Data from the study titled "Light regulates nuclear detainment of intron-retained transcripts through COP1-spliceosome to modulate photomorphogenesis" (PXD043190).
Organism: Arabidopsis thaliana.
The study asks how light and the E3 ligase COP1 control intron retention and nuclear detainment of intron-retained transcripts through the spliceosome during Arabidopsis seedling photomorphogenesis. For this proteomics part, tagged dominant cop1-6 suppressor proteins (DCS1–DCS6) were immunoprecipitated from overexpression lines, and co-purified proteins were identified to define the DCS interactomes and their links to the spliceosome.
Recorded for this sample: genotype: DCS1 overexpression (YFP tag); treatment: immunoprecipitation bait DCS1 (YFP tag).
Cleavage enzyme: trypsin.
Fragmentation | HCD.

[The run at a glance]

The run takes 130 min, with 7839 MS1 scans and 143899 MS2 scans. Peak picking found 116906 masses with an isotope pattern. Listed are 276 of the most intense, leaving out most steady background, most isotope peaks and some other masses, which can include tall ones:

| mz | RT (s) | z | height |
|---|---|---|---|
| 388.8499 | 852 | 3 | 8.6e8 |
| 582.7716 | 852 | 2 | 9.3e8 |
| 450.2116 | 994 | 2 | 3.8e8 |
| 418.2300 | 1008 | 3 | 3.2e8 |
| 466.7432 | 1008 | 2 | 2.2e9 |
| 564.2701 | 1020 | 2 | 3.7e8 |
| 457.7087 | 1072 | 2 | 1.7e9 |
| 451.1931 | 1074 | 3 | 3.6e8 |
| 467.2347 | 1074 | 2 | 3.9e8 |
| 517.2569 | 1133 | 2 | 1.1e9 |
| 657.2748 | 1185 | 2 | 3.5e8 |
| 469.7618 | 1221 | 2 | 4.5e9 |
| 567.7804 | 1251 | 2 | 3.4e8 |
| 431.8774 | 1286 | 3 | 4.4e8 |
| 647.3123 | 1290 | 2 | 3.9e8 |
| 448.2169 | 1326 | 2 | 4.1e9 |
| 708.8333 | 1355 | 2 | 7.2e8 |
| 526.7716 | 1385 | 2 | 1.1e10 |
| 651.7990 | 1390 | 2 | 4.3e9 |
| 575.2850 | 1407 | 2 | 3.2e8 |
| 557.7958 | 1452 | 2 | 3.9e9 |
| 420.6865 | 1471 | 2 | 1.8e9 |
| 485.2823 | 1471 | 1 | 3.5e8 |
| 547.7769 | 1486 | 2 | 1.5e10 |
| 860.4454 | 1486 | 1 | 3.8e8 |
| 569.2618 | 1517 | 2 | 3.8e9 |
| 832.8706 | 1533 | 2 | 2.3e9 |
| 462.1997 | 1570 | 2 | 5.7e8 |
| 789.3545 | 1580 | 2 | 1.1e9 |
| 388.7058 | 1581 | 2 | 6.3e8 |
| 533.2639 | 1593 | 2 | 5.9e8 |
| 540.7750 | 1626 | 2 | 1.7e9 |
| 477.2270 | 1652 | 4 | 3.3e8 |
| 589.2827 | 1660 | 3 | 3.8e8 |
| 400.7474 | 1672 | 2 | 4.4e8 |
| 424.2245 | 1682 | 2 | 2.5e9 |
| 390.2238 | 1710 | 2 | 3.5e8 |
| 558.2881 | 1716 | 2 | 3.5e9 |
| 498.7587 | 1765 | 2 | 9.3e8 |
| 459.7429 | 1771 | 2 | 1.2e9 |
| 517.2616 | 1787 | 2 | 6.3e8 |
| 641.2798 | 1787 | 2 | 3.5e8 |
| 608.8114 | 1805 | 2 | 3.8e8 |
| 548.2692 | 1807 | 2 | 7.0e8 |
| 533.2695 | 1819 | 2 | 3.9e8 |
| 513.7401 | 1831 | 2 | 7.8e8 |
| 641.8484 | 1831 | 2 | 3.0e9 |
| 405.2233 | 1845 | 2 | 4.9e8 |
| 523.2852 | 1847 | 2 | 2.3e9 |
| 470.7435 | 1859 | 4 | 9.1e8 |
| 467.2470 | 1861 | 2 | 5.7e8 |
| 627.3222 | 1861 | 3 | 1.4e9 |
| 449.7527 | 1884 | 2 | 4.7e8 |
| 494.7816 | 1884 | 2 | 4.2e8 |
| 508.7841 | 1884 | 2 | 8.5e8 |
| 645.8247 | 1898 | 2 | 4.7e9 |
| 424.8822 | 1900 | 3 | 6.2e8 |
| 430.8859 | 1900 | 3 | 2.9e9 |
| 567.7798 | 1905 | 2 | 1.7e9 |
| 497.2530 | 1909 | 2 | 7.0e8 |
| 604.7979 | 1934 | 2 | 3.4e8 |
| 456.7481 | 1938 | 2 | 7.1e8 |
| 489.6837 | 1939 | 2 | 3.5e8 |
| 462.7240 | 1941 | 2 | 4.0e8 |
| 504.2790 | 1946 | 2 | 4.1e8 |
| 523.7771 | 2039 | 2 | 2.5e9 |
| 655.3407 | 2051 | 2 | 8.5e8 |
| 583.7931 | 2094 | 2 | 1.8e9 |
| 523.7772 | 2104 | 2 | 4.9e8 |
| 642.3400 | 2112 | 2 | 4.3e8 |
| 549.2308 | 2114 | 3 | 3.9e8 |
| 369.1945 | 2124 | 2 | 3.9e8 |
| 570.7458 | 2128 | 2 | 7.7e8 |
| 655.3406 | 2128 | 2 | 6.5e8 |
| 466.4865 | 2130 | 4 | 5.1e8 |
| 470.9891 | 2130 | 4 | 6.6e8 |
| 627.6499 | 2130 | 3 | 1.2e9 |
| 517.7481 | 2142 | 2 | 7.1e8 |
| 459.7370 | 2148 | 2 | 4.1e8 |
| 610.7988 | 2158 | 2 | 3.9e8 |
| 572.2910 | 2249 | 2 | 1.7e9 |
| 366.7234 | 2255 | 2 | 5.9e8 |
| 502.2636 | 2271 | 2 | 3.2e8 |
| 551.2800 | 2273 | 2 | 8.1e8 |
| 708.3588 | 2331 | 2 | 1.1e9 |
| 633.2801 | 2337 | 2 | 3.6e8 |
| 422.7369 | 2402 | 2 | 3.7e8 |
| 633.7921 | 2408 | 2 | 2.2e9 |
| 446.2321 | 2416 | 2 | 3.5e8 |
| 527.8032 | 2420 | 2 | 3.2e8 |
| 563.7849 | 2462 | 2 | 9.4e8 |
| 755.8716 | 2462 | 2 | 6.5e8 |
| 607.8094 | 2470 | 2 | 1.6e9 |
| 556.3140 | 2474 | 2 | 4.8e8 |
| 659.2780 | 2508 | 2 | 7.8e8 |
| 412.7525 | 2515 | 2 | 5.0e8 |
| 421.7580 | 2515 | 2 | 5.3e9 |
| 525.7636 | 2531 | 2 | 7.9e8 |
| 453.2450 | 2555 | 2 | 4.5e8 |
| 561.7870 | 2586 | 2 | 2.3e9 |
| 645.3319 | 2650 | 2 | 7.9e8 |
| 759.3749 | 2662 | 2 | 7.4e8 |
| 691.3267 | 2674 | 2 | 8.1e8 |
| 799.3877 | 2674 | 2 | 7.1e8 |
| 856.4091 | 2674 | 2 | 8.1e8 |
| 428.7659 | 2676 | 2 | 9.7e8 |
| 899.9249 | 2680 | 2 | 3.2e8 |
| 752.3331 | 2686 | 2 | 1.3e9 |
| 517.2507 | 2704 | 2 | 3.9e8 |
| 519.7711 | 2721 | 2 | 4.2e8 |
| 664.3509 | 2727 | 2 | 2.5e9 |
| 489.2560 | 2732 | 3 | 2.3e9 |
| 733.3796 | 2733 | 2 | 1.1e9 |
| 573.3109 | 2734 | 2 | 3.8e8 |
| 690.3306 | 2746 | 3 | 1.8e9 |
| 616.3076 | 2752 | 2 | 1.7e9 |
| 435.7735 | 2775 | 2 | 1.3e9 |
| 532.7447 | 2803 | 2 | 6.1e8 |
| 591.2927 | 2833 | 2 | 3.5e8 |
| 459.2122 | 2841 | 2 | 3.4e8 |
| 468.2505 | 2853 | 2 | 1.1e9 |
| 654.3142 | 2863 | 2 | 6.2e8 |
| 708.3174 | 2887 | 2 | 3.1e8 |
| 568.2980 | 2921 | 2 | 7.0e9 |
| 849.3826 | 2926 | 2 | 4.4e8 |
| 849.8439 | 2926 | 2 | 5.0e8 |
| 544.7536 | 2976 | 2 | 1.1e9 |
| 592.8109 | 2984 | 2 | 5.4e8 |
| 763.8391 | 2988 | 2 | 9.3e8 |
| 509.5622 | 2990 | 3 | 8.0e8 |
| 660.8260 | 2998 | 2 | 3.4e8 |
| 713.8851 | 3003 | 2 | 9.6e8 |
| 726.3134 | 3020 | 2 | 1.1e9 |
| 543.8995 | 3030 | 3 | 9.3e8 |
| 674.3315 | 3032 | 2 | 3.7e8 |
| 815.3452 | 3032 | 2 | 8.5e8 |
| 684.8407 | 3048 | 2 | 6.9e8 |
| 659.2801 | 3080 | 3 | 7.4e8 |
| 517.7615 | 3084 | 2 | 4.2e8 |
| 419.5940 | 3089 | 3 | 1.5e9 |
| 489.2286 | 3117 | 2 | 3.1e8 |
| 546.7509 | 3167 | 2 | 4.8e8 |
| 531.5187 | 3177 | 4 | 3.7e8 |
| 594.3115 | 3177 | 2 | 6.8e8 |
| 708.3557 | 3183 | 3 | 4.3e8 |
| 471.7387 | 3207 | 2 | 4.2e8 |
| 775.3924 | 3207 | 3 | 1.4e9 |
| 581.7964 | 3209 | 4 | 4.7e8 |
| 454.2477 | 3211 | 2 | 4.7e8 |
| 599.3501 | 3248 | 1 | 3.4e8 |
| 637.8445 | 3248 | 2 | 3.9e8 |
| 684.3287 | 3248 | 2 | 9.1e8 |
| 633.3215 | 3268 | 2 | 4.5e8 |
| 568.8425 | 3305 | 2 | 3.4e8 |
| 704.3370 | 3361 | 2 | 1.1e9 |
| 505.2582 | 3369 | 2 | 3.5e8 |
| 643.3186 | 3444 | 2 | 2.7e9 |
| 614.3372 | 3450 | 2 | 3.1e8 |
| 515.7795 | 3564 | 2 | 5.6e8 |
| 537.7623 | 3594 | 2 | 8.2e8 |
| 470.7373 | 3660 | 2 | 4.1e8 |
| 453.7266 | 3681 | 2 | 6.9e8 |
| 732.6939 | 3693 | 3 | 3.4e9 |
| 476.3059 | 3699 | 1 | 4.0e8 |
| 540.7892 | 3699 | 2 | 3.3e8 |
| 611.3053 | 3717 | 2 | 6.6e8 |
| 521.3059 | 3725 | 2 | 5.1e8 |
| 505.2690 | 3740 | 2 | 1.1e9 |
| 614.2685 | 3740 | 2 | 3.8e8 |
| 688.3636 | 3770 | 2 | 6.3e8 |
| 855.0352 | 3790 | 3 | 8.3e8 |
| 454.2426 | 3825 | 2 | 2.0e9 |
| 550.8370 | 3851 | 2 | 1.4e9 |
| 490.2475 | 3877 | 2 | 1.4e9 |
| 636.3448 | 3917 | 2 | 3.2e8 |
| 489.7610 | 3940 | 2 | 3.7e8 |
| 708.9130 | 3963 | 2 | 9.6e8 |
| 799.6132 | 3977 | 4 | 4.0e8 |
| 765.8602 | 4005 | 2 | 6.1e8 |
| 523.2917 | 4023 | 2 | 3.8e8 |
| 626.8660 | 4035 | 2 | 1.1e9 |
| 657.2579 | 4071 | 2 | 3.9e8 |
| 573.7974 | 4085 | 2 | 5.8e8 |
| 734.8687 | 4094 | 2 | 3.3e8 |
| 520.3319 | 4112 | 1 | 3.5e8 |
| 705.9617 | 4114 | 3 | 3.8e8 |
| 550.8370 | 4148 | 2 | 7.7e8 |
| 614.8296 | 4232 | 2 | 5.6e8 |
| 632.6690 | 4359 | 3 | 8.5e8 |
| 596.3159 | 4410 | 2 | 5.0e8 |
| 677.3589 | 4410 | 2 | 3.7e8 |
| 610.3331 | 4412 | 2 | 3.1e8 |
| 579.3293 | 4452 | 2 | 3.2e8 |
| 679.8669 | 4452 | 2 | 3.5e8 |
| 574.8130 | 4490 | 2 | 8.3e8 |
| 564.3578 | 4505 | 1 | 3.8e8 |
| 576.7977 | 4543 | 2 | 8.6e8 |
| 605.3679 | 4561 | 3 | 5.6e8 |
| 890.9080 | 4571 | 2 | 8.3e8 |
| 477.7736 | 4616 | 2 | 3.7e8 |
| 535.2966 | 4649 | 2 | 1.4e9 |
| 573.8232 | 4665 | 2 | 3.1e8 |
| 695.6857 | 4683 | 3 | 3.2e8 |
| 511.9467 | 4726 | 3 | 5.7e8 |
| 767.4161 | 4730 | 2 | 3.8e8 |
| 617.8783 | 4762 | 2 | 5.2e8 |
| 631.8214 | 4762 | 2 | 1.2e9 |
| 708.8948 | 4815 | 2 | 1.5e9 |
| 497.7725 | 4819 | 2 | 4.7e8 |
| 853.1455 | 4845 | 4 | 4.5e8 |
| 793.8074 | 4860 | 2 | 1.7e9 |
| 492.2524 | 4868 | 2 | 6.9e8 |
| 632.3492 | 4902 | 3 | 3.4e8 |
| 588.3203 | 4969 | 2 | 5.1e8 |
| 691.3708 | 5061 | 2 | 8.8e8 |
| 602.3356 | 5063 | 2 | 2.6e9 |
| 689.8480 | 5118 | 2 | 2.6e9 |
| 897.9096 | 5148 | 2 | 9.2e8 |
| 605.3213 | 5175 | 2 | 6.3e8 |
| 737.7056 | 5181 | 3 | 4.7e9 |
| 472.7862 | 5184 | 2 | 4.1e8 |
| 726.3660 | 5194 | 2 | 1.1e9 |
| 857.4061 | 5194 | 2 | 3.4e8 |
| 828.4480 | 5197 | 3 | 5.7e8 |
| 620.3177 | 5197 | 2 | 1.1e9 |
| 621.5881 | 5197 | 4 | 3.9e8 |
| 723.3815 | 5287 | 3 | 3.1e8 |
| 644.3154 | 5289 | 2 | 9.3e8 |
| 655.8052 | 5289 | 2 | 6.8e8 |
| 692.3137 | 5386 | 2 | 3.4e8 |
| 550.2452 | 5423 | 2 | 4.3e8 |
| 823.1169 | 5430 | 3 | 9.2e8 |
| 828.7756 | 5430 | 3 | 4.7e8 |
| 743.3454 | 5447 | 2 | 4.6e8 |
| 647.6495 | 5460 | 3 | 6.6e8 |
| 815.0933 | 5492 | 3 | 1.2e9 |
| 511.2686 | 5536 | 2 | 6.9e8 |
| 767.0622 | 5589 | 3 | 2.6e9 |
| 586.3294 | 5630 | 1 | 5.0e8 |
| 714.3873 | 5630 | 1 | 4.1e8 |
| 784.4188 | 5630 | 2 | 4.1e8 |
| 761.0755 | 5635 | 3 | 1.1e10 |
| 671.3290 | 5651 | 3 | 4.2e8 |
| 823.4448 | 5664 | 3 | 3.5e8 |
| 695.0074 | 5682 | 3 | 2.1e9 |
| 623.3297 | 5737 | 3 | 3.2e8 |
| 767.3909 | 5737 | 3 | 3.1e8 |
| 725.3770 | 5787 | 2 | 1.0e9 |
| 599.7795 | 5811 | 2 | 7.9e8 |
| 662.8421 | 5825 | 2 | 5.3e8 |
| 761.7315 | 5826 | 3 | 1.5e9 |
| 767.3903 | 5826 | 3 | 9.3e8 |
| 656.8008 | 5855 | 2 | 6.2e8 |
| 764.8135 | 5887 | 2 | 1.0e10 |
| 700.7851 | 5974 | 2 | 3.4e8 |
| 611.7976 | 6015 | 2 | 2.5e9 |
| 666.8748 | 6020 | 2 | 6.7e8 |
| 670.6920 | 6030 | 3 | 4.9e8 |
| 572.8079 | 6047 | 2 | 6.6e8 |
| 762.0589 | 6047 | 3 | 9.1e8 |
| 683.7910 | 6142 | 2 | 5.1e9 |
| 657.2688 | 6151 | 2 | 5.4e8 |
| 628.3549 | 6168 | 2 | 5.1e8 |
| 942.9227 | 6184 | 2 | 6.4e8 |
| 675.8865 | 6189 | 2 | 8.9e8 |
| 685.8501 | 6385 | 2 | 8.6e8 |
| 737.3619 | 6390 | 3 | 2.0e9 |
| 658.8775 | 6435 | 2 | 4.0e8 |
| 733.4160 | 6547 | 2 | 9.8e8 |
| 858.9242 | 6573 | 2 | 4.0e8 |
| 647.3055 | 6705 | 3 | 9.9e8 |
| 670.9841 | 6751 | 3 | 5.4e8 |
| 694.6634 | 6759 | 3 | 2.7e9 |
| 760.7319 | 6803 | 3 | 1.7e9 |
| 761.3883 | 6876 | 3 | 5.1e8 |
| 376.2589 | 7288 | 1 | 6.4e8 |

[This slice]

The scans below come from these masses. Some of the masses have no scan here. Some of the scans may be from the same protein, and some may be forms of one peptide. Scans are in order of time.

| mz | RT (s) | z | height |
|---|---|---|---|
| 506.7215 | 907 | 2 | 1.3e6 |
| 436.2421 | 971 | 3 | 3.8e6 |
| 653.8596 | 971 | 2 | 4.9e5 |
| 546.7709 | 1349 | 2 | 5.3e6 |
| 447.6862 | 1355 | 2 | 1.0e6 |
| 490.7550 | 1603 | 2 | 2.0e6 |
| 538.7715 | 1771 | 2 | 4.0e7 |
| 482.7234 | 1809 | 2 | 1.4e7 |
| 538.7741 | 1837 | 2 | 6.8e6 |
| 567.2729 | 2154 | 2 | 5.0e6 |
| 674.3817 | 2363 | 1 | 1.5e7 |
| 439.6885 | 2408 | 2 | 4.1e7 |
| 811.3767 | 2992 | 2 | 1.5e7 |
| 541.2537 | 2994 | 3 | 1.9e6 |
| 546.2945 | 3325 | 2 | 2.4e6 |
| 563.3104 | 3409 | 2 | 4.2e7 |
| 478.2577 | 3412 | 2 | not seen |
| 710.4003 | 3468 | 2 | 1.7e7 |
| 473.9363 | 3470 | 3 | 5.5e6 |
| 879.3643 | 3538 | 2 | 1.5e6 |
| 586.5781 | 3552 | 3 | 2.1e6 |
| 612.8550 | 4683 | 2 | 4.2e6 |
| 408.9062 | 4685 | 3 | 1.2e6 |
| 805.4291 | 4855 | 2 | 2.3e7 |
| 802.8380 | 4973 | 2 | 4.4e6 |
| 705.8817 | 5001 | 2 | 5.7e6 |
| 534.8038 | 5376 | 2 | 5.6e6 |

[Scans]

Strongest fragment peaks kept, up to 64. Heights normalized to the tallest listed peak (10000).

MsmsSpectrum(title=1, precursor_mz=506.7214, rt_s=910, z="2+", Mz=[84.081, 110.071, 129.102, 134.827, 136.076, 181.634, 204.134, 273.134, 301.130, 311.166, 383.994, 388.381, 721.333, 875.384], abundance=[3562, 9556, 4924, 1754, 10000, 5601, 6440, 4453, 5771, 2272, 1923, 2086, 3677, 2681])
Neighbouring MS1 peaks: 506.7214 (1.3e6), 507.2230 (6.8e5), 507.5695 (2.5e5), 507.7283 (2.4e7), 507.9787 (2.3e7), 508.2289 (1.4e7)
Peptide: HYTEYDGK
Probability correct: 75%
Protein: Geranylgeranyl diphosphate reductase, chloroplastic (CHLP, Q9CA67), if the peptide is right
Marked peaks: 136.076 immonium Y | 110.071 immonium H | 204.134 y2 | 301.130 b2 | 129.102 y1-H2O | 273.134 a2 | 84.081 immonium K-NH3 | 875.384 y7

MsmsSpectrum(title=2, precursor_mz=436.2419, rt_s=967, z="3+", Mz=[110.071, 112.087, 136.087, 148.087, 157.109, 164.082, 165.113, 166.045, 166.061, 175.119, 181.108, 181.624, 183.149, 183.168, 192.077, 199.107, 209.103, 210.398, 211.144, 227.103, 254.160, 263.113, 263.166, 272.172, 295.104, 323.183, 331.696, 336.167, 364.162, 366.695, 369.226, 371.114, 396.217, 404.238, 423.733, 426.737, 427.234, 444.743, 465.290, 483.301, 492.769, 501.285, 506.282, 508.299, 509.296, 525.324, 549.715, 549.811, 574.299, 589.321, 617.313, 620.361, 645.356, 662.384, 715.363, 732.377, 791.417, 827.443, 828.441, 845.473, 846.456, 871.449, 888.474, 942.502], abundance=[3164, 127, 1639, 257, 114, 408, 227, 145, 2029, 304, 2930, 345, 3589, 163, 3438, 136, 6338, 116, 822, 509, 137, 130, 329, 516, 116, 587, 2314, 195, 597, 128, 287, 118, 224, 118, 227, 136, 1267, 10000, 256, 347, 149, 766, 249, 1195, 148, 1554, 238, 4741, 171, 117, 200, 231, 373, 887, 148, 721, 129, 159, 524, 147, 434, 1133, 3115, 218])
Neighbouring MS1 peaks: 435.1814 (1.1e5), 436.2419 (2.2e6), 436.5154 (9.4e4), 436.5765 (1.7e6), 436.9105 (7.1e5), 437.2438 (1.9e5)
Peptide: AHPIPEHPRPR
Probability correct: 99%
Protein: Geranylgeranyl diphosphate reductase, chloroplastic (CHLP, Q9CA67)
Marked peaks: 444.743 y7(2+) | 209.103 b2 | 549.811 y9(2+) | 183.149 int(PI-CO) | 110.071 immonium H | 888.474 y7 | 181.108 a2 | 331.696 y5(2+) | 525.324 y4 | 508.299 y4-NH3 | 871.449 y7-NH3 | 662.384 y5 | 211.144 int(PI) | 501.285 y8(2+) | 364.162 int(PEH) | 323.183 y5-NH3(2+) | 272.172 y2 | 227.103 int(PE) | 645.356 y5-NH3 | 263.166 y4(2+) | 175.119 y1 | 396.217 y6(2+) | 617.313 int(PEHPR) | 574.299 int(PIPEH) | 492.769 y8-NH3(2+) | 254.160 y2-H2O | 199.107 int(PE-CO) | 112.087 immonium R-NH3 | 157.109 y1-H2O

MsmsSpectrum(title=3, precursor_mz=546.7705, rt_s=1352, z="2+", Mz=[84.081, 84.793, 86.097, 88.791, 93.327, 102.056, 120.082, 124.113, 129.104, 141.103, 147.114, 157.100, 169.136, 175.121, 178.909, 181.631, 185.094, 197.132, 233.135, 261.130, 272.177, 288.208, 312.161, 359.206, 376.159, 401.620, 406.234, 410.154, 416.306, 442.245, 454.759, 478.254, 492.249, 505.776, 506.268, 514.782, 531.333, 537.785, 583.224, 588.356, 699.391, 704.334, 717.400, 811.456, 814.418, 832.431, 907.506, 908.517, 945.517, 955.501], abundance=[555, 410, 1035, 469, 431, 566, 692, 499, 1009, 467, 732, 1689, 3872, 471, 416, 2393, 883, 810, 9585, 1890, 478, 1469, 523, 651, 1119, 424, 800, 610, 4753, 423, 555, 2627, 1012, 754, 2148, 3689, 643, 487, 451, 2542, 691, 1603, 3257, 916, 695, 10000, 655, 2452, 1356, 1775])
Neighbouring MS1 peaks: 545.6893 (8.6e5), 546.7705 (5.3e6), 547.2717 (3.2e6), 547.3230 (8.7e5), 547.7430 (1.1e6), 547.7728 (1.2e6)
Peptide: M[Oxidation]IDEGDLRK
Probability correct: 99%
Protein: Geranylgeranyl diphosphate reductase, chloroplastic (CHLP, Q9CA67)
Marked peaks: 832.431 y7 | 233.135 a2 | 416.306 y3 | 514.782 precursor-CH4SO(2+) | 717.400 y6 | 588.356 y5 | 261.130 b2 | 945.517 y8 | 376.159 b3 | 86.097 immonium L/I | 129.104 y1-H2O | 197.132 b2-CH4SO | 147.114 y1 | 814.418 y7-H2O | 699.391 y6-H2O | 359.206 y6(2+) | 531.333 y4 | 102.056 immonium E | 84.081 immonium K-NH3 | 312.161 b3-CH4SO | 442.245 int(GDLR)

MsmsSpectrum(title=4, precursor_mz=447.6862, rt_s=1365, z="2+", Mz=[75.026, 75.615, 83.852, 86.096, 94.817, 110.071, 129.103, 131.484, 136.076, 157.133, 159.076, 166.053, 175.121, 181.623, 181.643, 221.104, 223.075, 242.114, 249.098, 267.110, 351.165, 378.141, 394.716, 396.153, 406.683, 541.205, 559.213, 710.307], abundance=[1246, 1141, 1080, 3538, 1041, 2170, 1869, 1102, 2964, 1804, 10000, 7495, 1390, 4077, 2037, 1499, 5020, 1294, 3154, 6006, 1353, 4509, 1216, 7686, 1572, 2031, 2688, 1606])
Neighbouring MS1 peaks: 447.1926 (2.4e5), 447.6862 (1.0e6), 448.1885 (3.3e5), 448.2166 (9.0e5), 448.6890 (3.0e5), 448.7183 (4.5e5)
Peptide: EHEYIGM[Oxidation]
Probability correct: 99%
Protein: Geranylgeranyl diphosphate reductase, chloroplastic (CHLP, Q9CA67)
Marked peaks: 159.076 y2-CH4SO | 396.153 b3 | 166.053 y1 | 267.110 b2 | 223.075 y2 | 378.141 b3-H2O | 86.096 immonium L/I | 249.098 b2-H2O | 136.076 immonium Y | 559.213 b4 | 110.071 immonium H | 541.205 b4-H2O

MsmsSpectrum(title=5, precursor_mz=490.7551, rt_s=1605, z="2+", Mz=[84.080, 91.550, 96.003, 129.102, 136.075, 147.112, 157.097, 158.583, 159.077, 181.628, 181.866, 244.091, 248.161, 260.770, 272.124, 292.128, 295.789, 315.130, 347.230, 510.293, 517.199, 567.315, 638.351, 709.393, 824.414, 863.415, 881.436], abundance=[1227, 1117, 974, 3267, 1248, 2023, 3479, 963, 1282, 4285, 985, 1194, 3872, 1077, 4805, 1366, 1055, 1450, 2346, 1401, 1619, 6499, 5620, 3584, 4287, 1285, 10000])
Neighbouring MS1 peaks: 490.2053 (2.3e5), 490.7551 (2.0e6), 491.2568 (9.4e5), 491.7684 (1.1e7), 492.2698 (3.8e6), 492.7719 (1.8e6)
Peptide: VGDAAGYVTK
Probability correct: 99%
Protein: Geranylgeranyl diphosphate reductase, chloroplastic (CHLP, Q9CA67)
Marked peaks: 881.436 y9 | 567.315 y5 | 638.351 y6 | 272.124 b3 | 824.414 y8 | 248.161 y2 | 709.393 y7 | 157.097 b2 | 129.102 a2 | 347.230 y3 | 147.112 y1 | 315.130 int(GDAA) | 510.293 y4 | 292.128 int(AGY) | 136.075 immonium Y | 84.080 immonium K-NH3 | 244.091 int(GDA)

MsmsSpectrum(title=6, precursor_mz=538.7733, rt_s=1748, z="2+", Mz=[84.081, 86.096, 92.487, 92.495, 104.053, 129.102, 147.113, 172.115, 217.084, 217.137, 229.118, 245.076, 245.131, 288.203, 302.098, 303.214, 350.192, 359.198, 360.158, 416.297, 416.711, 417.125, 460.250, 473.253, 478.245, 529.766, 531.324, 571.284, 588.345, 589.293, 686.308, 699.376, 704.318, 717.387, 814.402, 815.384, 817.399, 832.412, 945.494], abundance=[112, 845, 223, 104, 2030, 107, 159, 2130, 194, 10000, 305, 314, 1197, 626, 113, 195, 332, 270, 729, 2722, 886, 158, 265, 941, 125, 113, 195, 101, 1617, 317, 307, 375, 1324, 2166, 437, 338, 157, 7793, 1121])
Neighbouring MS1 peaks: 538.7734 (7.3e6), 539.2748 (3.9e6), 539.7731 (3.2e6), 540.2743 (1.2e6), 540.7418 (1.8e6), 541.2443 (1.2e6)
Compared with scan 3, the neutral mass is about 15.99 Da lighter. Recurring here: scan 3's y1, y3, y4, y5, y6, y6(2+) and y7. Moved by the same mass: that scan's b2 to 245.131, b3 to 360.158.
Peptide: MIDEGDLRK
Probability correct: 99%
Protein: Geranylgeranyl diphosphate reductase, chloroplastic (CHLP, Q9CA67)
Marked peaks: 217.137 a2 | 832.412 y7 | 416.297 y3 | 717.387 y6 | 104.053 immonium M | 588.345 y5 | 245.131 b2 | 945.494 y8 | 473.253 y8(2+) | 416.711 y7(2+) | 86.096 immonium L/I | 360.158 b3 | 814.402 y7-H2O | 699.376 y6-H2O | 815.384 y7-NH3 | 350.192 y6-H2O(2+) | 245.076 int(DE) | 229.118 int(ID) | 359.198 y6(2+) | 303.214 y2 | 531.324 y4 | 147.113 y1 | 417.125 int(DEGD) | 529.766 precursor-H2O(2+) | 302.098 int(DEG) | 84.081 immonium K-NH3 | 129.102 y1-H2O

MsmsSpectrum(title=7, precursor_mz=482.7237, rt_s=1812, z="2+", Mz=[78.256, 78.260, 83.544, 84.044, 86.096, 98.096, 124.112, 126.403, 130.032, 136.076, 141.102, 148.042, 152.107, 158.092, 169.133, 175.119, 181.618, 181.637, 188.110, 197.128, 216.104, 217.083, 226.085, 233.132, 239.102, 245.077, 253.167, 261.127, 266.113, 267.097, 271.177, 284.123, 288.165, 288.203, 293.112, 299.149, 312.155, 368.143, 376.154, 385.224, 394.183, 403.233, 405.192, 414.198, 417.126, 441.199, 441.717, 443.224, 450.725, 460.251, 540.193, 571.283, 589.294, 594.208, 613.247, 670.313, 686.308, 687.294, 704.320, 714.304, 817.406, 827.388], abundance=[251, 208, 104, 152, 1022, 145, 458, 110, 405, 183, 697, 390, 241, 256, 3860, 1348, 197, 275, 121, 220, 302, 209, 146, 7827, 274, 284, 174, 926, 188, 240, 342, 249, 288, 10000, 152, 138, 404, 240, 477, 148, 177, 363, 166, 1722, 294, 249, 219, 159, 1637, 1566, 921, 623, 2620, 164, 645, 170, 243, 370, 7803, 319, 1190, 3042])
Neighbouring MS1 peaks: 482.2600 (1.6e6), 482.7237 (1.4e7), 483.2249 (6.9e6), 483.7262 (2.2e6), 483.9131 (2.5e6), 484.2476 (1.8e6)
Against scan 3, the neutral mass is about 128.09 Da lighter. The peaks in common include that scan's b2 and b3. Moved by the same mass: scan 3's y4 to 403.233 (y3 here), y5 to 460.251 (y4 here), y6 to 589.294 (y5 here), y8 to 817.406 (y7 here).
Peptide: M[Oxidation]IDEGDLR
Probability correct: 99%
Protein: Geranylgeranyl diphosphate reductase, chloroplastic (CHLP, Q9CA67)
Marked peaks: 288.203 y2 | 233.132 a2 | 704.320 y6 | 589.294 y5 | 450.725 precursor-CH4SO(2+) | 460.251 y4 | 175.119 y1 | 817.406 y7 | 86.096 immonium L/I | 261.127 b2 | 613.247 b6-CH4SO | 571.283 y5-H2O | 376.154 b3 | 312.155 b3-CH4SO | 687.294 y6-NH3 | 403.233 y3 | 271.177 y2-NH3 | 417.126 int(DEGD) | 245.077 int(DE) | 158.092 y1-NH3 | 441.199 b4-CH4SO | 686.308 y6-H2O | 197.128 b2-CH4SO | 217.083 int(DE-CO) | 443.224 y4-NH3 | 84.044 immonium E-H2O | 385.224 y3-H2O

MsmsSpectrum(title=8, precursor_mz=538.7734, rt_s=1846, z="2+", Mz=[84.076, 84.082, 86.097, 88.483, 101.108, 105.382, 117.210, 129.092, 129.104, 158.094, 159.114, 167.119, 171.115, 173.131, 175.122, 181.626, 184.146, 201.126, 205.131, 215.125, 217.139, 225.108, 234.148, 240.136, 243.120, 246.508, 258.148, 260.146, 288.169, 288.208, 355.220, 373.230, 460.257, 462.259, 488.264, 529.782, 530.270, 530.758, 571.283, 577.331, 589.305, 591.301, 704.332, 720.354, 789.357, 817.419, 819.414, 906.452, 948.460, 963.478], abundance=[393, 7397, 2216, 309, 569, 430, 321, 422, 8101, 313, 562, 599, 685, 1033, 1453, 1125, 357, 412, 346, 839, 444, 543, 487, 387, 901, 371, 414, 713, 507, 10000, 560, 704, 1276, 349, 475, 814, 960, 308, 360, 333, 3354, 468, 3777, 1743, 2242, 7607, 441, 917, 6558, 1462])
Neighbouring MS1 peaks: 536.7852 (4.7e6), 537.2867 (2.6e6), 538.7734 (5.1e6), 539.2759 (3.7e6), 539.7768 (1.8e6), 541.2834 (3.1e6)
Against scan 7, this peptide measures about 112.10 Da heavier. Shared peaks include that scan's y1, y2, y4, y5, y6 and y7. Moved by the same mass: scan 7's b2 to 373.230 (b3 here), b3 to 488.264 (b4 here).
Peptide: KMIDEGDLR
Probability correct: 99%
Protein: Geranylgeranyl diphosphate reductase, chloroplastic (CHLP, Q9CA67)
Marked peaks: 288.208 y2 | 817.419 y7 | 84.082 immonium K-NH3 | 948.460 y8 | 704.332 y6 | 589.305 y5 | 789.357 b7 | 86.097 immonium L/I | 175.122 y1 | 460.257 y4 | 530.270 precursor-NH3(2+) | 243.120 b2-NH3 | 529.782 precursor-H2O(2+) | 260.146 b2 | 373.230 b3 | 101.108 a1 | 355.220 b3-H2O | 488.264 b4 | 158.094 y1-NH3

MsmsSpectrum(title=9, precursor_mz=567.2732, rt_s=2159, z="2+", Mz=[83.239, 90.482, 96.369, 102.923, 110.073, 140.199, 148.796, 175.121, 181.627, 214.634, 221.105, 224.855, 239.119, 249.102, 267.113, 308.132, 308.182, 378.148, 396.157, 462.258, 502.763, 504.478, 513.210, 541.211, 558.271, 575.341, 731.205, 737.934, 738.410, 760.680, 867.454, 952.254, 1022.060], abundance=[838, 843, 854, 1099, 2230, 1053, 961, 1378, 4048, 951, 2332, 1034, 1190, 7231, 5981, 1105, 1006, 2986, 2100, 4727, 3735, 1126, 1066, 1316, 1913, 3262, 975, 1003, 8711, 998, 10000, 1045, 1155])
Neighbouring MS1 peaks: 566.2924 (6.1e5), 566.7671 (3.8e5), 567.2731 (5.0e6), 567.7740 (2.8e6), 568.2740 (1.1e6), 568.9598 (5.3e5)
Against scan 4, the neutral mass is about 239.17 Da heavier. The peaks in common include that scan's b2 and b3. Moved by the same mass: that scan's y2 to 462.258 (y4 here).
Peptide: EHEYIGMVR
Probability correct: 99%
Protein: Geranylgeranyl diphosphate reductase, chloroplastic (CHLP, Q9CA67)
Marked peaks: 867.454 y7 | 738.410 y6 | 249.102 b2-H2O | 267.113 b2 | 462.258 y4 | 502.763 y8(2+) | 575.341 y5 | 378.148 b3-H2O | 110.073 immonium H | 396.157 b3 | 558.271 precursor-H2O(2+) | 175.121 y1 | 541.211 b4-H2O | 239.119 a2

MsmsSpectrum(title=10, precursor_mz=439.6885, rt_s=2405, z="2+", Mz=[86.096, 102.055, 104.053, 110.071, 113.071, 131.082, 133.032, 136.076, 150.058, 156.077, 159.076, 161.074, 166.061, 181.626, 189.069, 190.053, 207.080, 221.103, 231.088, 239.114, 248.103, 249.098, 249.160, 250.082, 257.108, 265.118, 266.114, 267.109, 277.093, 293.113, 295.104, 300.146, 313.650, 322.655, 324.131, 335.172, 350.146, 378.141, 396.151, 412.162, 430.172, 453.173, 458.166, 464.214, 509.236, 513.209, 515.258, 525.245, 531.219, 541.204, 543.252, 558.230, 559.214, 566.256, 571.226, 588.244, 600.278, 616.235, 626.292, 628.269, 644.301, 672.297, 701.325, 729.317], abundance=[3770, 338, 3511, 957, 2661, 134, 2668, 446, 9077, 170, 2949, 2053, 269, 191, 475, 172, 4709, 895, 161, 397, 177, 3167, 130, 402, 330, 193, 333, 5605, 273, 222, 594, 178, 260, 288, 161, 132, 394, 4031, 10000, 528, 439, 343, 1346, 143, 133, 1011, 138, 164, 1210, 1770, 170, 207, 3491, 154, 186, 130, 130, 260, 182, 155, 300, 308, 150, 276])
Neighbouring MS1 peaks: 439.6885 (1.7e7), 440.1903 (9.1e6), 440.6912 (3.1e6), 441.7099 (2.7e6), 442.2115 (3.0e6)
Compared with scan 4, this peptide measures about 16.00 Da lighter. The peaks in common include scan 4's b2, b3 and b4. Moved by the same mass: scan 4's y1 to 150.058, y2 to 207.080.
Peptide: EHEYIGM
Probability correct: 95%
Protein: Geranylgeranyl diphosphate reductase, chloroplastic (CHLP, Q9CA67)
Marked peaks: 396.151 b3 | 150.058 y1 | 267.109 b2 | 207.080 y2 | 378.141 b3-H2O | 86.096 immonium L/I | 104.053 immonium M | 559.214 b4 | 249.098 b2-H2O | 541.204 b4-H2O | 531.219 a4 | 110.071 immonium H | 412.162 int(HEY-H2O) | 189.069 y2-H2O | 136.076 immonium Y | 430.172 int(HEY) | 239.114 a2 | 102.055 a1 | 672.297 b5 | 644.301 a5 | 729.317 b6 | 293.113 int(EY) | 265.118 int(EY-CO) | 543.252 int(HEYI) | 701.325 a6

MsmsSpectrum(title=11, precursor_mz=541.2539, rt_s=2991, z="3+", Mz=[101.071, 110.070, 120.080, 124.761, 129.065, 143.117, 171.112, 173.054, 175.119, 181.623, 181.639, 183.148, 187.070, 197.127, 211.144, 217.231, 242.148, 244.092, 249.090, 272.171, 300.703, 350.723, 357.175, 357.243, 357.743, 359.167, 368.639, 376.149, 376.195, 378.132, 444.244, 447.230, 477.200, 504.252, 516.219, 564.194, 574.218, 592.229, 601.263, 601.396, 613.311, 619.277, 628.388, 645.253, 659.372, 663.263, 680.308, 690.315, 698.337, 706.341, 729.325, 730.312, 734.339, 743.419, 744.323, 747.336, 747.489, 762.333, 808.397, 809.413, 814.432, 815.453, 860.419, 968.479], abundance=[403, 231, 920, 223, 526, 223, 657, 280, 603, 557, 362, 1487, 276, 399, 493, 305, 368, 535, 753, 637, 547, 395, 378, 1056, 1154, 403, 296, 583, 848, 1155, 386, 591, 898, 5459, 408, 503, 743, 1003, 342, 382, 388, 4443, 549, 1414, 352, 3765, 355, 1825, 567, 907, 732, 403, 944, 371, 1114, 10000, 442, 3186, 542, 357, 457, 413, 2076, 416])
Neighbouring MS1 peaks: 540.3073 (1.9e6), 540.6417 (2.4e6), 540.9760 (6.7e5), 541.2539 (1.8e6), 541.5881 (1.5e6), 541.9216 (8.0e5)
Peptide: TM[Oxidation]EVDAVIGADGANSR
Probability correct: 99%
Protein: Geranylgeranyl diphosphate reductase, chloroplastic (CHLP, Q9CA67)
Marked peaks: 747.336 y8 | 504.252 y5 | 619.277 y6 | 663.263 b6 | 762.333 b7 | 860.419 y9 | 690.315 y7 | 645.253 b6-H2O | 378.132 b3 | 744.323 b7-H2O | 592.229 b5 | 734.339 a7 | 477.200 b4 | 376.195 y3 | 249.090 b2 | 574.218 b5-H2O | 729.325 y8-H2O | 171.112 int(AV) | 175.119 y1 | 447.230 y4 | 698.337 b7-CH4SO | 244.092 int(GAD) | 129.065 int(GA) | 101.071 int(GA-CO) | 359.167 y3-NH3 | 730.312 y8-NH3 | 357.175 int(IGAD) | 242.148 int(IGA) | 601.263 y6-H2O | 173.054 int(DG) | 187.070 int(DA) | 143.117 int(AV-CO)

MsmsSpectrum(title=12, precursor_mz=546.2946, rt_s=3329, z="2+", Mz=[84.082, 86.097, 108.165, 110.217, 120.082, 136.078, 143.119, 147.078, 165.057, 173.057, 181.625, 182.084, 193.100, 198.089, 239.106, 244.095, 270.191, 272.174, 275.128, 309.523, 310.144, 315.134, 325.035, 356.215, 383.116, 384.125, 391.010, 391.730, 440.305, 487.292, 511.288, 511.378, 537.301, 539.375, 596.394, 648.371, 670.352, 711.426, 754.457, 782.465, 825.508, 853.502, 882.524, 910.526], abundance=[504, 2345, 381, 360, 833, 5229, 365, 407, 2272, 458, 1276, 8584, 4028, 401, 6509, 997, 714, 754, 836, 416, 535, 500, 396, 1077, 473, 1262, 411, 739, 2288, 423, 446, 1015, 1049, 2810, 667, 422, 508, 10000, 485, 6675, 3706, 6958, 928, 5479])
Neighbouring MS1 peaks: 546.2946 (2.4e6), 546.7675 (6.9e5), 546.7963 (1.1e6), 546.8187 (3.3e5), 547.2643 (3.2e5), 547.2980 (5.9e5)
Peptide: RVALVGDAAGY
Probability correct: 99%
Protein: Geranylgeranyl diphosphate reductase, chloroplastic (CHLP, Q9CA67)
Marked peaks: 711.426 b7 | 182.084 y1 | 853.502 b9 | 782.465 b8 | 239.106 y2 | 910.526 b10 | 136.078 immonium Y | 825.508 a9 | 539.375 b5 | 86.097 immonium L/I | 440.305 b4 | 356.215 b7(2+) | 537.301 precursor-H2O(2+) | 511.378 a5 | 244.095 int(GDA) | 882.524 a10 | 270.191 b5(2+) | 596.394 b6 | 310.144 y3 | 315.134 int(GDAA) | 173.057 int(GD)

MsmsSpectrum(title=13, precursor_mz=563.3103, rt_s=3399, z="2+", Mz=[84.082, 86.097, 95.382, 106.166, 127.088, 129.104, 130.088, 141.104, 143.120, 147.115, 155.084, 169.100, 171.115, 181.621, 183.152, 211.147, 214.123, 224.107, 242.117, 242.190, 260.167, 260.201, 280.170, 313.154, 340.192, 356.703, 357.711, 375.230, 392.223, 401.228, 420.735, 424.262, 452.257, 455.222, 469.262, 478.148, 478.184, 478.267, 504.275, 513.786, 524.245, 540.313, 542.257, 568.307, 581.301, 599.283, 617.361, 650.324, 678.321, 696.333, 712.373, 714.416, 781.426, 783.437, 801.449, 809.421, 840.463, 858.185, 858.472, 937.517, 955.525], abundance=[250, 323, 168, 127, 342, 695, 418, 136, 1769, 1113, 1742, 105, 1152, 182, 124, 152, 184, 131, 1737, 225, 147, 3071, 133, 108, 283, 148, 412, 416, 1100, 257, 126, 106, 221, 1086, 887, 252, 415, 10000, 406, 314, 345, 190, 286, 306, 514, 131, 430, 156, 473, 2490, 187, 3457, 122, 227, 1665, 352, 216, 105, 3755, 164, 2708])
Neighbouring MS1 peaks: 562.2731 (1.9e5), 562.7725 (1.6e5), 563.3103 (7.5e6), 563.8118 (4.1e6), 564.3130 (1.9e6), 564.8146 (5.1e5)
Peptide: VAPGSPLEDIK
Probability correct: 99%
Protein: Geranylgeranyl diphosphate reductase, chloroplastic (CHLP, Q9CA67)
Marked peaks: 478.267 y9(2+) | 858.472 y8 | 714.416 y6 | 260.201 y2 | 955.525 y9 | 143.120 a2 | 155.084 int(PG) | 242.117 int(PGS) | 801.449 y7 | 171.115 b2 | 147.115 y1 | 392.223 y7-H2O(2+) | 455.222 int(PLED) | 469.262 y9-H2O(2+) | 129.104 y1-H2O | 581.301 int(PGSPLE) | 617.361 y5 | 130.088 y1-NH3 | 375.230 y3 | 357.711 y6(2+) | 504.275 y4 | 127.088 int(PG-CO) | 86.097 immonium L/I | 513.786 y10(2+) | 568.307 int(PLEDI) | 340.192 int(PLE) | 401.228 y7(2+) | 84.082 immonium K-NH3 | 783.437 y7-H2O | 242.190 y2-H2O | 452.257 int(PGSPL) | 840.463 y8-H2O | 937.517 y9-H2O | 211.147 int(PL) | 141.104 int(AP-CO) | 224.107 int(PGS-H2O) | 420.735 y8-H2O(2+) | 183.152 int(PL-CO) | 313.154 int(APGS) | 169.100 int(AP)

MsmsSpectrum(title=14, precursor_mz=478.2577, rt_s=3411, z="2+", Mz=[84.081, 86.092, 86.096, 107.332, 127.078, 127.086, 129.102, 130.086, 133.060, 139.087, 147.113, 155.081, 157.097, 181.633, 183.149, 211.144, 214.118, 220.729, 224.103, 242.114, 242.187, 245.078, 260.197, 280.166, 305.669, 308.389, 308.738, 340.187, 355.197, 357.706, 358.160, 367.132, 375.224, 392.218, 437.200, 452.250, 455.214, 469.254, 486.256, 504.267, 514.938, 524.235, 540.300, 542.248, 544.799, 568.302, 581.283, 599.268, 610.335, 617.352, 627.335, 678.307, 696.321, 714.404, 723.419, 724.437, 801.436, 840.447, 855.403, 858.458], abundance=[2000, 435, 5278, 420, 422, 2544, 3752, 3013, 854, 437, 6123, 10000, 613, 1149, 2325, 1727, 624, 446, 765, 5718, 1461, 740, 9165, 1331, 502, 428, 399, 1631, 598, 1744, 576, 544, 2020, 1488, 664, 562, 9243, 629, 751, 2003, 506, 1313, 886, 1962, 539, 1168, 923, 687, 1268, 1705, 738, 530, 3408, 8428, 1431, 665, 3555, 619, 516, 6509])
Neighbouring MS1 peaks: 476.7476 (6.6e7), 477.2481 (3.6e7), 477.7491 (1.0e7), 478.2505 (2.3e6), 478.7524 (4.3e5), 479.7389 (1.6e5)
Compared with scan 13, this peptide measures about 170.11 Da lighter. The peaks in common include scan 13's y2, y3, y4, y5, y6, y6(2+), y7 and y8.
Peptide: PGSPLEDIK
Probability correct: 99%
Protein: Geranylgeranyl diphosphate reductase, chloroplastic (CHLP, Q9CA67)
Marked peaks: 155.081 b2 | 455.214 int(PLED) | 260.197 y2 | 714.404 y6 | 858.458 y8 | 147.113 y1 | 242.114 b3 | 86.096 immonium L/I | 129.102 y1-H2O | 801.436 y7 | 696.321 b7 | 130.086 y1-NH3 | 127.086 a2 | 183.149 int(PL-CO) | 375.224 y3 | 504.267 y4 | 84.081 immonium K-NH3 | 357.706 y6(2+) | 211.144 int(PL) | 617.352 y5 | 340.187 int(PLE) | 392.218 y7-H2O(2+) | 242.187 y2-H2O | 568.302 int(PLEDI) | 224.103 b3-H2O | 486.256 y4-H2O | 245.078 int(ED) | 469.254 precursor-H2O(2+) | 214.118 a3 | 840.447 y8-H2O | 355.197 int(GSPL) | 358.160 int(LED) | 452.250 b5 | 678.307 b7-H2O

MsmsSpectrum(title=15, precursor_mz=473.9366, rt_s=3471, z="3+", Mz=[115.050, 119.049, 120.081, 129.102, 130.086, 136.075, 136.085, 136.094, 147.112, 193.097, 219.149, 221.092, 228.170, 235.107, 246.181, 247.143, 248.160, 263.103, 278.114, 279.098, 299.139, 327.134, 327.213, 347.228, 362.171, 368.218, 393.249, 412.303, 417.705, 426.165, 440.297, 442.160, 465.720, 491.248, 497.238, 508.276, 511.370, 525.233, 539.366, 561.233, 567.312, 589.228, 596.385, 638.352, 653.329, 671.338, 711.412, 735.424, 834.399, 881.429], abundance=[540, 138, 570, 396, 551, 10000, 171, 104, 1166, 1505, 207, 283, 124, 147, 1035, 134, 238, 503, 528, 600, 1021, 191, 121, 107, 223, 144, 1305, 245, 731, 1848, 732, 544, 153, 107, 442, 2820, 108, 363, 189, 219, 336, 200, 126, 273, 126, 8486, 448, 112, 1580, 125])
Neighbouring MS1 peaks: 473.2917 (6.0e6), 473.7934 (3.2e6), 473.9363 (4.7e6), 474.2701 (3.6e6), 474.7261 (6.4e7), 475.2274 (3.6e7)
Relative to scan 12, this peptide measures about 328.21 Da heavier. Shared peaks include scan 12's b4, b5, b6 and b7. Shifted by that mass: scan 12's y2 to 567.312 (y5 here), y3 to 638.352 (y6 here).
Peptide: RVALVGDAAGYVTK
Probability correct: 99%
Protein: Geranylgeranyl diphosphate reductase, chloroplastic (CHLP, Q9CA67)
Marked peaks: 136.075 immonium Y | 147.112 y1 | 440.297 b4 | 120.081 b2-NH3(2+) | 130.086 y1-NH3 | 711.412 b7 | 129.102 y1-H2O | 567.312 y5 | 638.352 y6 | 412.303 a4 | 248.160 y2 | 539.366 b5 | 596.385 b6 | 881.429 y9 | 327.213 b3 | 511.370 a5 | 347.228 y3
Apparently also in the isolation window: GGYYDFVK/2 at m/z 474.73, with 115.050 b2 | 246.181 y2 | 278.114 b3 | 393.249 y3 | 508.276 y4 | 671.338 y5 | 834.399 y6

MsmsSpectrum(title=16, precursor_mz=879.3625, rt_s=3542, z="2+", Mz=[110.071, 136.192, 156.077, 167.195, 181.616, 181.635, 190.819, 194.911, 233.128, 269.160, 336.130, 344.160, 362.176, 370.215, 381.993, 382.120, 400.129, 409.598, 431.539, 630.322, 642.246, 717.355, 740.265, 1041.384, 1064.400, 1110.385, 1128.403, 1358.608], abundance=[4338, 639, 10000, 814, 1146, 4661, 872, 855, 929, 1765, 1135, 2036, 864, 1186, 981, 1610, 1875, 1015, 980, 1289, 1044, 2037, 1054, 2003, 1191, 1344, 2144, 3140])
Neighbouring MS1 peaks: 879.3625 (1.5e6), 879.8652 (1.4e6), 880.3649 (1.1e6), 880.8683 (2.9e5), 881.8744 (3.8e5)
Peptide: M[Oxidation]DHPENWDSPYTLH
Probability correct: 85%
Other possibilities: MDH[Oxidation]PENWDSPYTLH (15%)
These differ only in where the modification sits.
Protein: Geranylgeranyl diphosphate reductase, chloroplastic (CHLP, Q9CA67)
Marked peaks for the first candidate: 156.077 y1 | 110.071 immonium H | 1358.608 y11 | 1128.403 b9 | 717.355 y6 | 400.129 b3 | 269.160 y2 | 382.120 b3-H2O | 1110.385 b9-H2O | 630.322 y5 | 1064.400 b9-CH4SO | 336.130 b3-CH4SO | 740.265 b6

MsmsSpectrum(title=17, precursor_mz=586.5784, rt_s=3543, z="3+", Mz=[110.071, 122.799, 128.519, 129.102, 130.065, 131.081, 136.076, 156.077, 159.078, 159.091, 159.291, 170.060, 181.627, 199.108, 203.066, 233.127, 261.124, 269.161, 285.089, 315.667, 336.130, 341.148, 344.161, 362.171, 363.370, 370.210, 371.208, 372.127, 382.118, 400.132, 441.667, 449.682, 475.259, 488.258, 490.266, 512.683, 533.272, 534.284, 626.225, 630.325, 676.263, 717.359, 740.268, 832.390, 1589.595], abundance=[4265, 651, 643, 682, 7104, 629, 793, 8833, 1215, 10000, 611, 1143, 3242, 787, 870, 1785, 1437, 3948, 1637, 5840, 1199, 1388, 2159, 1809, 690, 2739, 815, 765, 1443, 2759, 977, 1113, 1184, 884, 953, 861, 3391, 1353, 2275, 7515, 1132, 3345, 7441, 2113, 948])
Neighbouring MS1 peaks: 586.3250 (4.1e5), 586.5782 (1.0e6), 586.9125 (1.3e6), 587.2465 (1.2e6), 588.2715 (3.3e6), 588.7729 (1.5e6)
Same neutral mass as scan 16, at another charge and at about the same time. Recurring here: that scan's b3, b6, y1, y2, y5 and y6.
Peptide: M[Oxidation]DHPENWDSPYTLH
Probability correct: 95%
Protein: Geranylgeranyl diphosphate reductase, chloroplastic (CHLP, Q9CA67)
Marked peaks: 159.091 immonium W | 156.077 y1 | 630.325 y5 | 740.268 b6 | 315.667 y5(2+) | 110.071 immonium H | 269.161 y2 | 533.272 y4 | 717.359 y6 | 400.132 b3 | 370.210 y3 | 626.225 b5 | 344.161 int(PYT-H2O) | 832.390 y7 | 362.171 int(PYT) | 233.127 int(PY-CO) | 382.118 b3-H2O | 261.124 int(PY) | 341.148 int(PEN) | 336.130 b3-CH4SO | 475.259 int(PYTL) | 203.066 int(DS) | 512.683 b8-NH3(2+) | 136.076 immonium Y

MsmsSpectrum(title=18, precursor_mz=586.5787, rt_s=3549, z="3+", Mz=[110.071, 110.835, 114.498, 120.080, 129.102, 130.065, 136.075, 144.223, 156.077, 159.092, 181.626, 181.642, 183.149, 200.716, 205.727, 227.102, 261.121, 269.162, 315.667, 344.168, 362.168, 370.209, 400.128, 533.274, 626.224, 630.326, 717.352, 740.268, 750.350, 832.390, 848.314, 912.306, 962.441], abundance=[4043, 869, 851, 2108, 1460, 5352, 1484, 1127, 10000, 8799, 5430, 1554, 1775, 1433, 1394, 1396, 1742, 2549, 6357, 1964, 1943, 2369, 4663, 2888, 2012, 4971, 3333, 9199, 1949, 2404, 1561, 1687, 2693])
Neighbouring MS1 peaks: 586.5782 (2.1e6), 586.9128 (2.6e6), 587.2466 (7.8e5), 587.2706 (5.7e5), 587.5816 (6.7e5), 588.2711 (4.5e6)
Same precursor as scan 17 and at about the same time. Recurring here: that scan's y1, y2, y3, y4, y5, y5(2+), y6 and y7.
Peptide: M[Oxidation]DHPENWDSPYTLH
Probability correct: 95%
Other possibilities: MDH[Oxidation]PENWDSPYTLH (5%)
These differ only in where the modification sits.
Protein: Geranylgeranyl diphosphate reductase, chloroplastic (CHLP, Q9CA67)
Marked peaks for the first candidate: 156.077 y1 | 740.268 b6 | 159.092 immonium W | 315.667 y5(2+) | 630.326 y5 | 400.128 b3 | 110.071 immonium H | 717.352 y6 | 533.274 y4 | 269.162 y2 | 832.390 y7 | 370.209 y3 | 626.224 b5 | 136.075 immonium Y | 227.102 int(PE)

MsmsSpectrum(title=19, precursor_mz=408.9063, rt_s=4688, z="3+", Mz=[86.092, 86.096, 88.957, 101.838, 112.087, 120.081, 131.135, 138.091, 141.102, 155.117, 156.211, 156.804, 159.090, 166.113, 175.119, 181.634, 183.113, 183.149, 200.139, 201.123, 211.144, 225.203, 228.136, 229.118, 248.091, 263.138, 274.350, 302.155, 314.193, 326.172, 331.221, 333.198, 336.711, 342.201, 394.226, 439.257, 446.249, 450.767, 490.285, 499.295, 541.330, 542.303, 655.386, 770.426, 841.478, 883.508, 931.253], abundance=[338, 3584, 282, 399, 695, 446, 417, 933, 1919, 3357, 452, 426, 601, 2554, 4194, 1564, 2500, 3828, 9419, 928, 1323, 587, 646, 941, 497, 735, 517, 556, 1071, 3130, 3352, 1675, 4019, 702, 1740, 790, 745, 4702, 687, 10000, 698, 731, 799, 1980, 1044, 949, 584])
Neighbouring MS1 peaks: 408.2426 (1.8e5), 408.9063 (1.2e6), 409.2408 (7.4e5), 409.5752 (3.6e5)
Peptide: NLPLDIIDRR
Probability correct: 99%
Protein: Geranylgeranyl diphosphate reductase, chloroplastic (CHLP, Q9CA67)
Marked peaks: 499.295 y8(2+) | 200.139 a2 | 450.767 y7(2+) | 175.119 y1 | 336.711 y5(2+) | 183.149 int(LP-CO) | 86.096 immonium L/I | 331.221 y2 | 326.172 int(PLD) | 166.113 y2(2+) | 770.426 y6-NH3 | 394.226 y6(2+) | 333.198 y8(3+) | 211.144 int(LP) | 314.193 y2-NH3 | 883.508 y7-NH3 | 229.118 int(LD) | 201.123 int(LD-CO) | 655.386 y5-NH3 | 439.257 int(LPLD) | 446.249 y3 | 542.303 y4-NH3 | 342.201 int(LDI) | 112.087 immonium R-NH3 | 490.285 y8-H2O(2+) | 228.136 b2

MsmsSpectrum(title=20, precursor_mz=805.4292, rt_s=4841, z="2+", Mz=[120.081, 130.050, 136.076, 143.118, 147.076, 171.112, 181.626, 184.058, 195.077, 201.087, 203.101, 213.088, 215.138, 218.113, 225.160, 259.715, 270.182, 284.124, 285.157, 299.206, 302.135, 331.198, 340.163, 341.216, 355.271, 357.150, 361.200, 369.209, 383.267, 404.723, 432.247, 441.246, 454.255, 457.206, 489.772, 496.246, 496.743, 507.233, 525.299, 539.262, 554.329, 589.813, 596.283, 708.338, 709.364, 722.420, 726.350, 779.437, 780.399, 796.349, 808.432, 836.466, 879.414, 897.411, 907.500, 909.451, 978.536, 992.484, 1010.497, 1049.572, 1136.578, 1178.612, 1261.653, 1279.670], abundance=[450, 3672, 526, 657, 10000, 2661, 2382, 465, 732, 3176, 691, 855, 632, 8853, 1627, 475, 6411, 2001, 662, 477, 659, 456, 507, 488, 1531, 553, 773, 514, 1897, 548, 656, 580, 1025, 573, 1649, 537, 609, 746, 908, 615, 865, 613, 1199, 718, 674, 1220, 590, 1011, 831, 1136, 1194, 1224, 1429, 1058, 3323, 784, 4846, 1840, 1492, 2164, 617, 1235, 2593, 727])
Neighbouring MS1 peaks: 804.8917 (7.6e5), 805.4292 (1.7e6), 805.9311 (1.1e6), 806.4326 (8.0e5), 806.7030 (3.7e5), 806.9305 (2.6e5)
Peptide: VAVIGGGPAGGAAAETLAQ
Probability correct: 99%
Protein: Geranylgeranyl diphosphate reductase, chloroplastic (CHLP, Q9CA67)
Marked peaks: 147.076 y1 | 218.113 y2 | 270.182 b3 | 978.536 b13 | 130.050 y1-NH3 | 907.500 b12 | 201.087 y2-NH3 | 171.112 b2 | 1261.653 b16-H2O | 1049.572 b14 | 284.124 int(AET-H2O) | 383.267 b4 | 355.271 a4 | 1178.612 b15 | 836.466 b11 | 722.420 b9 | 779.437 b10 | 554.329 b7 | 1279.670 b16 | 285.157 int(IGGG) | 302.135 int(AET) | 143.118 a2 | 432.247 y4 | 215.138 int(TL) | 341.216 int(AVIG) | 331.198 y3

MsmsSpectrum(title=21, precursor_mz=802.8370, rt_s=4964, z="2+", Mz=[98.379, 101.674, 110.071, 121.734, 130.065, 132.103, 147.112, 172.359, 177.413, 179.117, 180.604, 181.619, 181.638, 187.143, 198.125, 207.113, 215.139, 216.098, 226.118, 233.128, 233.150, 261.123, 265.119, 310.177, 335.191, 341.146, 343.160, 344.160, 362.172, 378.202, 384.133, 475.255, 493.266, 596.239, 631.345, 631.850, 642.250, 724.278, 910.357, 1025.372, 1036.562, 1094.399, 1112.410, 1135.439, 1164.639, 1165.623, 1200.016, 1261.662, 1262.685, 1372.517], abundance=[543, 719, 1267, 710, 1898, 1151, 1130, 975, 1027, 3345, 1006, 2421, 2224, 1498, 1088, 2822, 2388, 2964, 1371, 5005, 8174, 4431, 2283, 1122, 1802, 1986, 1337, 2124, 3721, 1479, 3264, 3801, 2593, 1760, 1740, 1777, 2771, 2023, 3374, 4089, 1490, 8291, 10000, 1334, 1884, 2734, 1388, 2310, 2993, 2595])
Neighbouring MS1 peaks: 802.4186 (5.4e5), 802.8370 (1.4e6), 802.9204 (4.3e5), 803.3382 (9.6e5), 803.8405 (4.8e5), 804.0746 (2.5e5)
Peptide: MDHPENWDSPYTL
Probability correct: 99%
Protein: Geranylgeranyl diphosphate reductase, chloroplastic (CHLP, Q9CA67)
Marked peaks: 1112.410 b9 | 1094.399 b9-H2O | 233.150 y2 | 233.128 int(PY-CO) | 261.123 int(PY) | 1025.372 b8 | 475.255 y4-H2O | 362.172 int(PYT) | 910.357 b7 | 384.133 b3 | 642.250 int(PENWD) | 1372.517 b11 | 493.266 y4 | 215.139 y2-H2O | 265.119 int(YT) | 344.160 int(PYT-H2O) | 724.278 b6 | 341.146 int(PEN) | 596.239 b10-H2O(2+) | 378.202 y3-H2O | 110.071 immonium H | 132.103 y1

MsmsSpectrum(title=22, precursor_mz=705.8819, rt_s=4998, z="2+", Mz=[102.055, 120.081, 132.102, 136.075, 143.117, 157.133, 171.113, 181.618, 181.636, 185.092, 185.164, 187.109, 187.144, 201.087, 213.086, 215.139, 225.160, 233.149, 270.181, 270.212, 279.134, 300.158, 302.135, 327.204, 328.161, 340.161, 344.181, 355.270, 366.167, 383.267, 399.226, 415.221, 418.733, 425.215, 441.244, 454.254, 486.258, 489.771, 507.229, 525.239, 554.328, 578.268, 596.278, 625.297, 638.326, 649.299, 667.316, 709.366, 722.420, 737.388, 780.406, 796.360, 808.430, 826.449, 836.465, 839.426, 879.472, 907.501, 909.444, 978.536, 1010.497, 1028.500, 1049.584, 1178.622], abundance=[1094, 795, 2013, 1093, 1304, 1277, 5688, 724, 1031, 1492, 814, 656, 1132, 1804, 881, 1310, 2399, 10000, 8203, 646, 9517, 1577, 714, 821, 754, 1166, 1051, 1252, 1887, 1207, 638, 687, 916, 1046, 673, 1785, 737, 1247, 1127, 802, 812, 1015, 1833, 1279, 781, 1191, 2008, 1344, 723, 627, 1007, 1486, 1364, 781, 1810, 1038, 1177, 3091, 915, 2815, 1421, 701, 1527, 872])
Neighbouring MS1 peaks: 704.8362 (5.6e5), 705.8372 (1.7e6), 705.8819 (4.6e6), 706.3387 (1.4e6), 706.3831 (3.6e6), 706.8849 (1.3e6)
Compared with scan 20, this peptide measures about 199.09 Da lighter. The peaks in common include scan 20's b4, b7, b9, b11, b12, b13, b14 and b15. Moved by the same mass: that scan's y3 to 132.102 (y1 here), y4 to 233.149 (y2 here).
Peptide: VAVIGGGPAGGAAAETL
Probability correct: 99%
Protein: Geranylgeranyl diphosphate reductase, chloroplastic (CHLP, Q9CA67)
Marked peaks: 233.149 y2 | 270.181 b3 | 171.113 b2 | 907.501 b12 | 978.536 b13 | 132.102 y1 | 836.465 b11 | 201.087 int(AE) | 1049.584 b14 | 1010.497 y13-H2O | 215.139 y2-H2O | 143.117 a2 | 355.270 a4 | 383.267 b4 | 102.055 immonium E | 344.181 y3-H2O | 425.215 int(PAGGAA) | 839.426 y10-H2O | 1178.622 b15 | 327.204 int(VIGG) | 554.328 b7 | 486.258 y5-H2O | 722.420 b9 | 302.135 int(AET) | 1028.500 y13 | 415.221 y4-H2O

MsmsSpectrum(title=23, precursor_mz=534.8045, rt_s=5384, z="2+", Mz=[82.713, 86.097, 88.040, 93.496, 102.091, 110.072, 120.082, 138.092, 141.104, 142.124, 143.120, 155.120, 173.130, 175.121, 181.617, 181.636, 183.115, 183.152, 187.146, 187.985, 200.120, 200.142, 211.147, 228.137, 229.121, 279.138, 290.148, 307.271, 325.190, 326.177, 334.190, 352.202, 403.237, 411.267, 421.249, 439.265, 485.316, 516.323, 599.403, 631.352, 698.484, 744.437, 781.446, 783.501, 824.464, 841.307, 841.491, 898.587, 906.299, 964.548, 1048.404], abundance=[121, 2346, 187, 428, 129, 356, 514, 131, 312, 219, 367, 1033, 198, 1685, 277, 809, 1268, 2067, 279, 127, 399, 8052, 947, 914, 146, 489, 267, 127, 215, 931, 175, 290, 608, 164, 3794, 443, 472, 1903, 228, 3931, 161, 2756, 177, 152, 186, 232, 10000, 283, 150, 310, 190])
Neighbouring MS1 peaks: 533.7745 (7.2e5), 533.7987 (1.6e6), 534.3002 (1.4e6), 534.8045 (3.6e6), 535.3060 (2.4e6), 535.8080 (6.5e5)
Against scan 19, this peptide measures about 156.10 Da lighter. Shared peaks include scan 19's b2 and y1. Moved by the same mass, divided by the ion's charge: that scan's y3 to 290.148 (y2 here), y8(2+) to 421.249 (y7(2+) here).
Peptide: NLPLDIIDR
Probability correct: 99%
Protein: Geranylgeranyl diphosphate reductase, chloroplastic (CHLP, Q9CA67)
Marked peaks: 841.491 y7 | 200.142 a2 | 631.352 y5 | 421.249 y7(2+) | 744.437 y6 | 86.097 immonium L/I | 183.152 int(LP-CO) | 516.323 y4 | 175.121 y1 | 211.147 int(LP) | 326.177 int(PLD) | 228.137 b2 | 403.237 y3 | 439.265 int(LPLD) | 290.148 y2 | 325.190 b3 | 88.040 immonium D | 824.464 y7-NH3 | 229.121 int(LD)

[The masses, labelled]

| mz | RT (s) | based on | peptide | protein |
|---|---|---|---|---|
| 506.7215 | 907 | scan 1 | HYTEYDGK (uncertain) | CHLP, if the peptide is right |
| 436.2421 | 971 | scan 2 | AHPIPEHPRPR | CHLP |
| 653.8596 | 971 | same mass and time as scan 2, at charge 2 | AHPIPEHPRPR | CHLP |
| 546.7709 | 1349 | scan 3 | M[Oxidation]IDEGDLRK | CHLP |
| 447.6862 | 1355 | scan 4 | EHEYIGM[Oxidation] | CHLP |
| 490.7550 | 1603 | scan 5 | VGDAAGYVTK | CHLP |
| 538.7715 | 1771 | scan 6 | MIDEGDLRK | CHLP |
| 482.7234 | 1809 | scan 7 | M[Oxidation]IDEGDLR | CHLP |
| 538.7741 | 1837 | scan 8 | KMIDEGDLR | CHLP |
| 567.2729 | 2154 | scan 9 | EHEYIGMVR | CHLP |
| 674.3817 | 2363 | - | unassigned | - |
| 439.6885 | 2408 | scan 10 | EHEYIGM | CHLP |
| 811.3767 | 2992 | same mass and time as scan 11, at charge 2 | TM[Oxidation]EVDAVIGADGANSR | CHLP |
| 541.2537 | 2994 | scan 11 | TM[Oxidation]EVDAVIGADGANSR | CHLP |
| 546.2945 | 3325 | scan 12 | RVALVGDAAGY | CHLP |
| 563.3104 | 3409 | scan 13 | VAPGSPLEDIK | CHLP |
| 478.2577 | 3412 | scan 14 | PGSPLEDIK | CHLP |
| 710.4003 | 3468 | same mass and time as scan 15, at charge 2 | RVALVGDAAGYVTK | CHLP |
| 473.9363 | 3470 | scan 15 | RVALVGDAAGYVTK | CHLP |
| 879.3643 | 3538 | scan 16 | M[Oxidation]DHPENWDSPYTLH (site uncertain) | CHLP |
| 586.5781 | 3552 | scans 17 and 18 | M[Oxidation]DHPENWDSPYTLH | CHLP |
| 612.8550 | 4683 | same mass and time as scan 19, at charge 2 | NLPLDIIDRR | CHLP |
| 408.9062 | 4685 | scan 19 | NLPLDIIDRR | CHLP |
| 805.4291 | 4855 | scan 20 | VAVIGGGPAGGAAAETLAQ | CHLP |
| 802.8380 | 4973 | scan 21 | MDHPENWDSPYTL | CHLP |
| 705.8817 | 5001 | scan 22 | VAVIGGGPAGGAAAETL | CHLP |
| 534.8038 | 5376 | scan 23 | NLPLDIIDR | CHLP |

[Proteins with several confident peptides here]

- Scans 2, 3, 4, 5, 6, 7, 8, 9, 10, 11, 12, 13, 14, 15, 16, 17, 18, 19, 20, 21, 22 and 23: 18 peptides of Geranylgeranyl diphosphate reductase, chloroplastic (CHLP, Q9CA67). These scans cover residues 58-76, 107-116, 138-146, 173-186, 202-217, 312-322, 327-340, 369-378 and 433-443 of its 467 residues. Scan 1 may belong here too.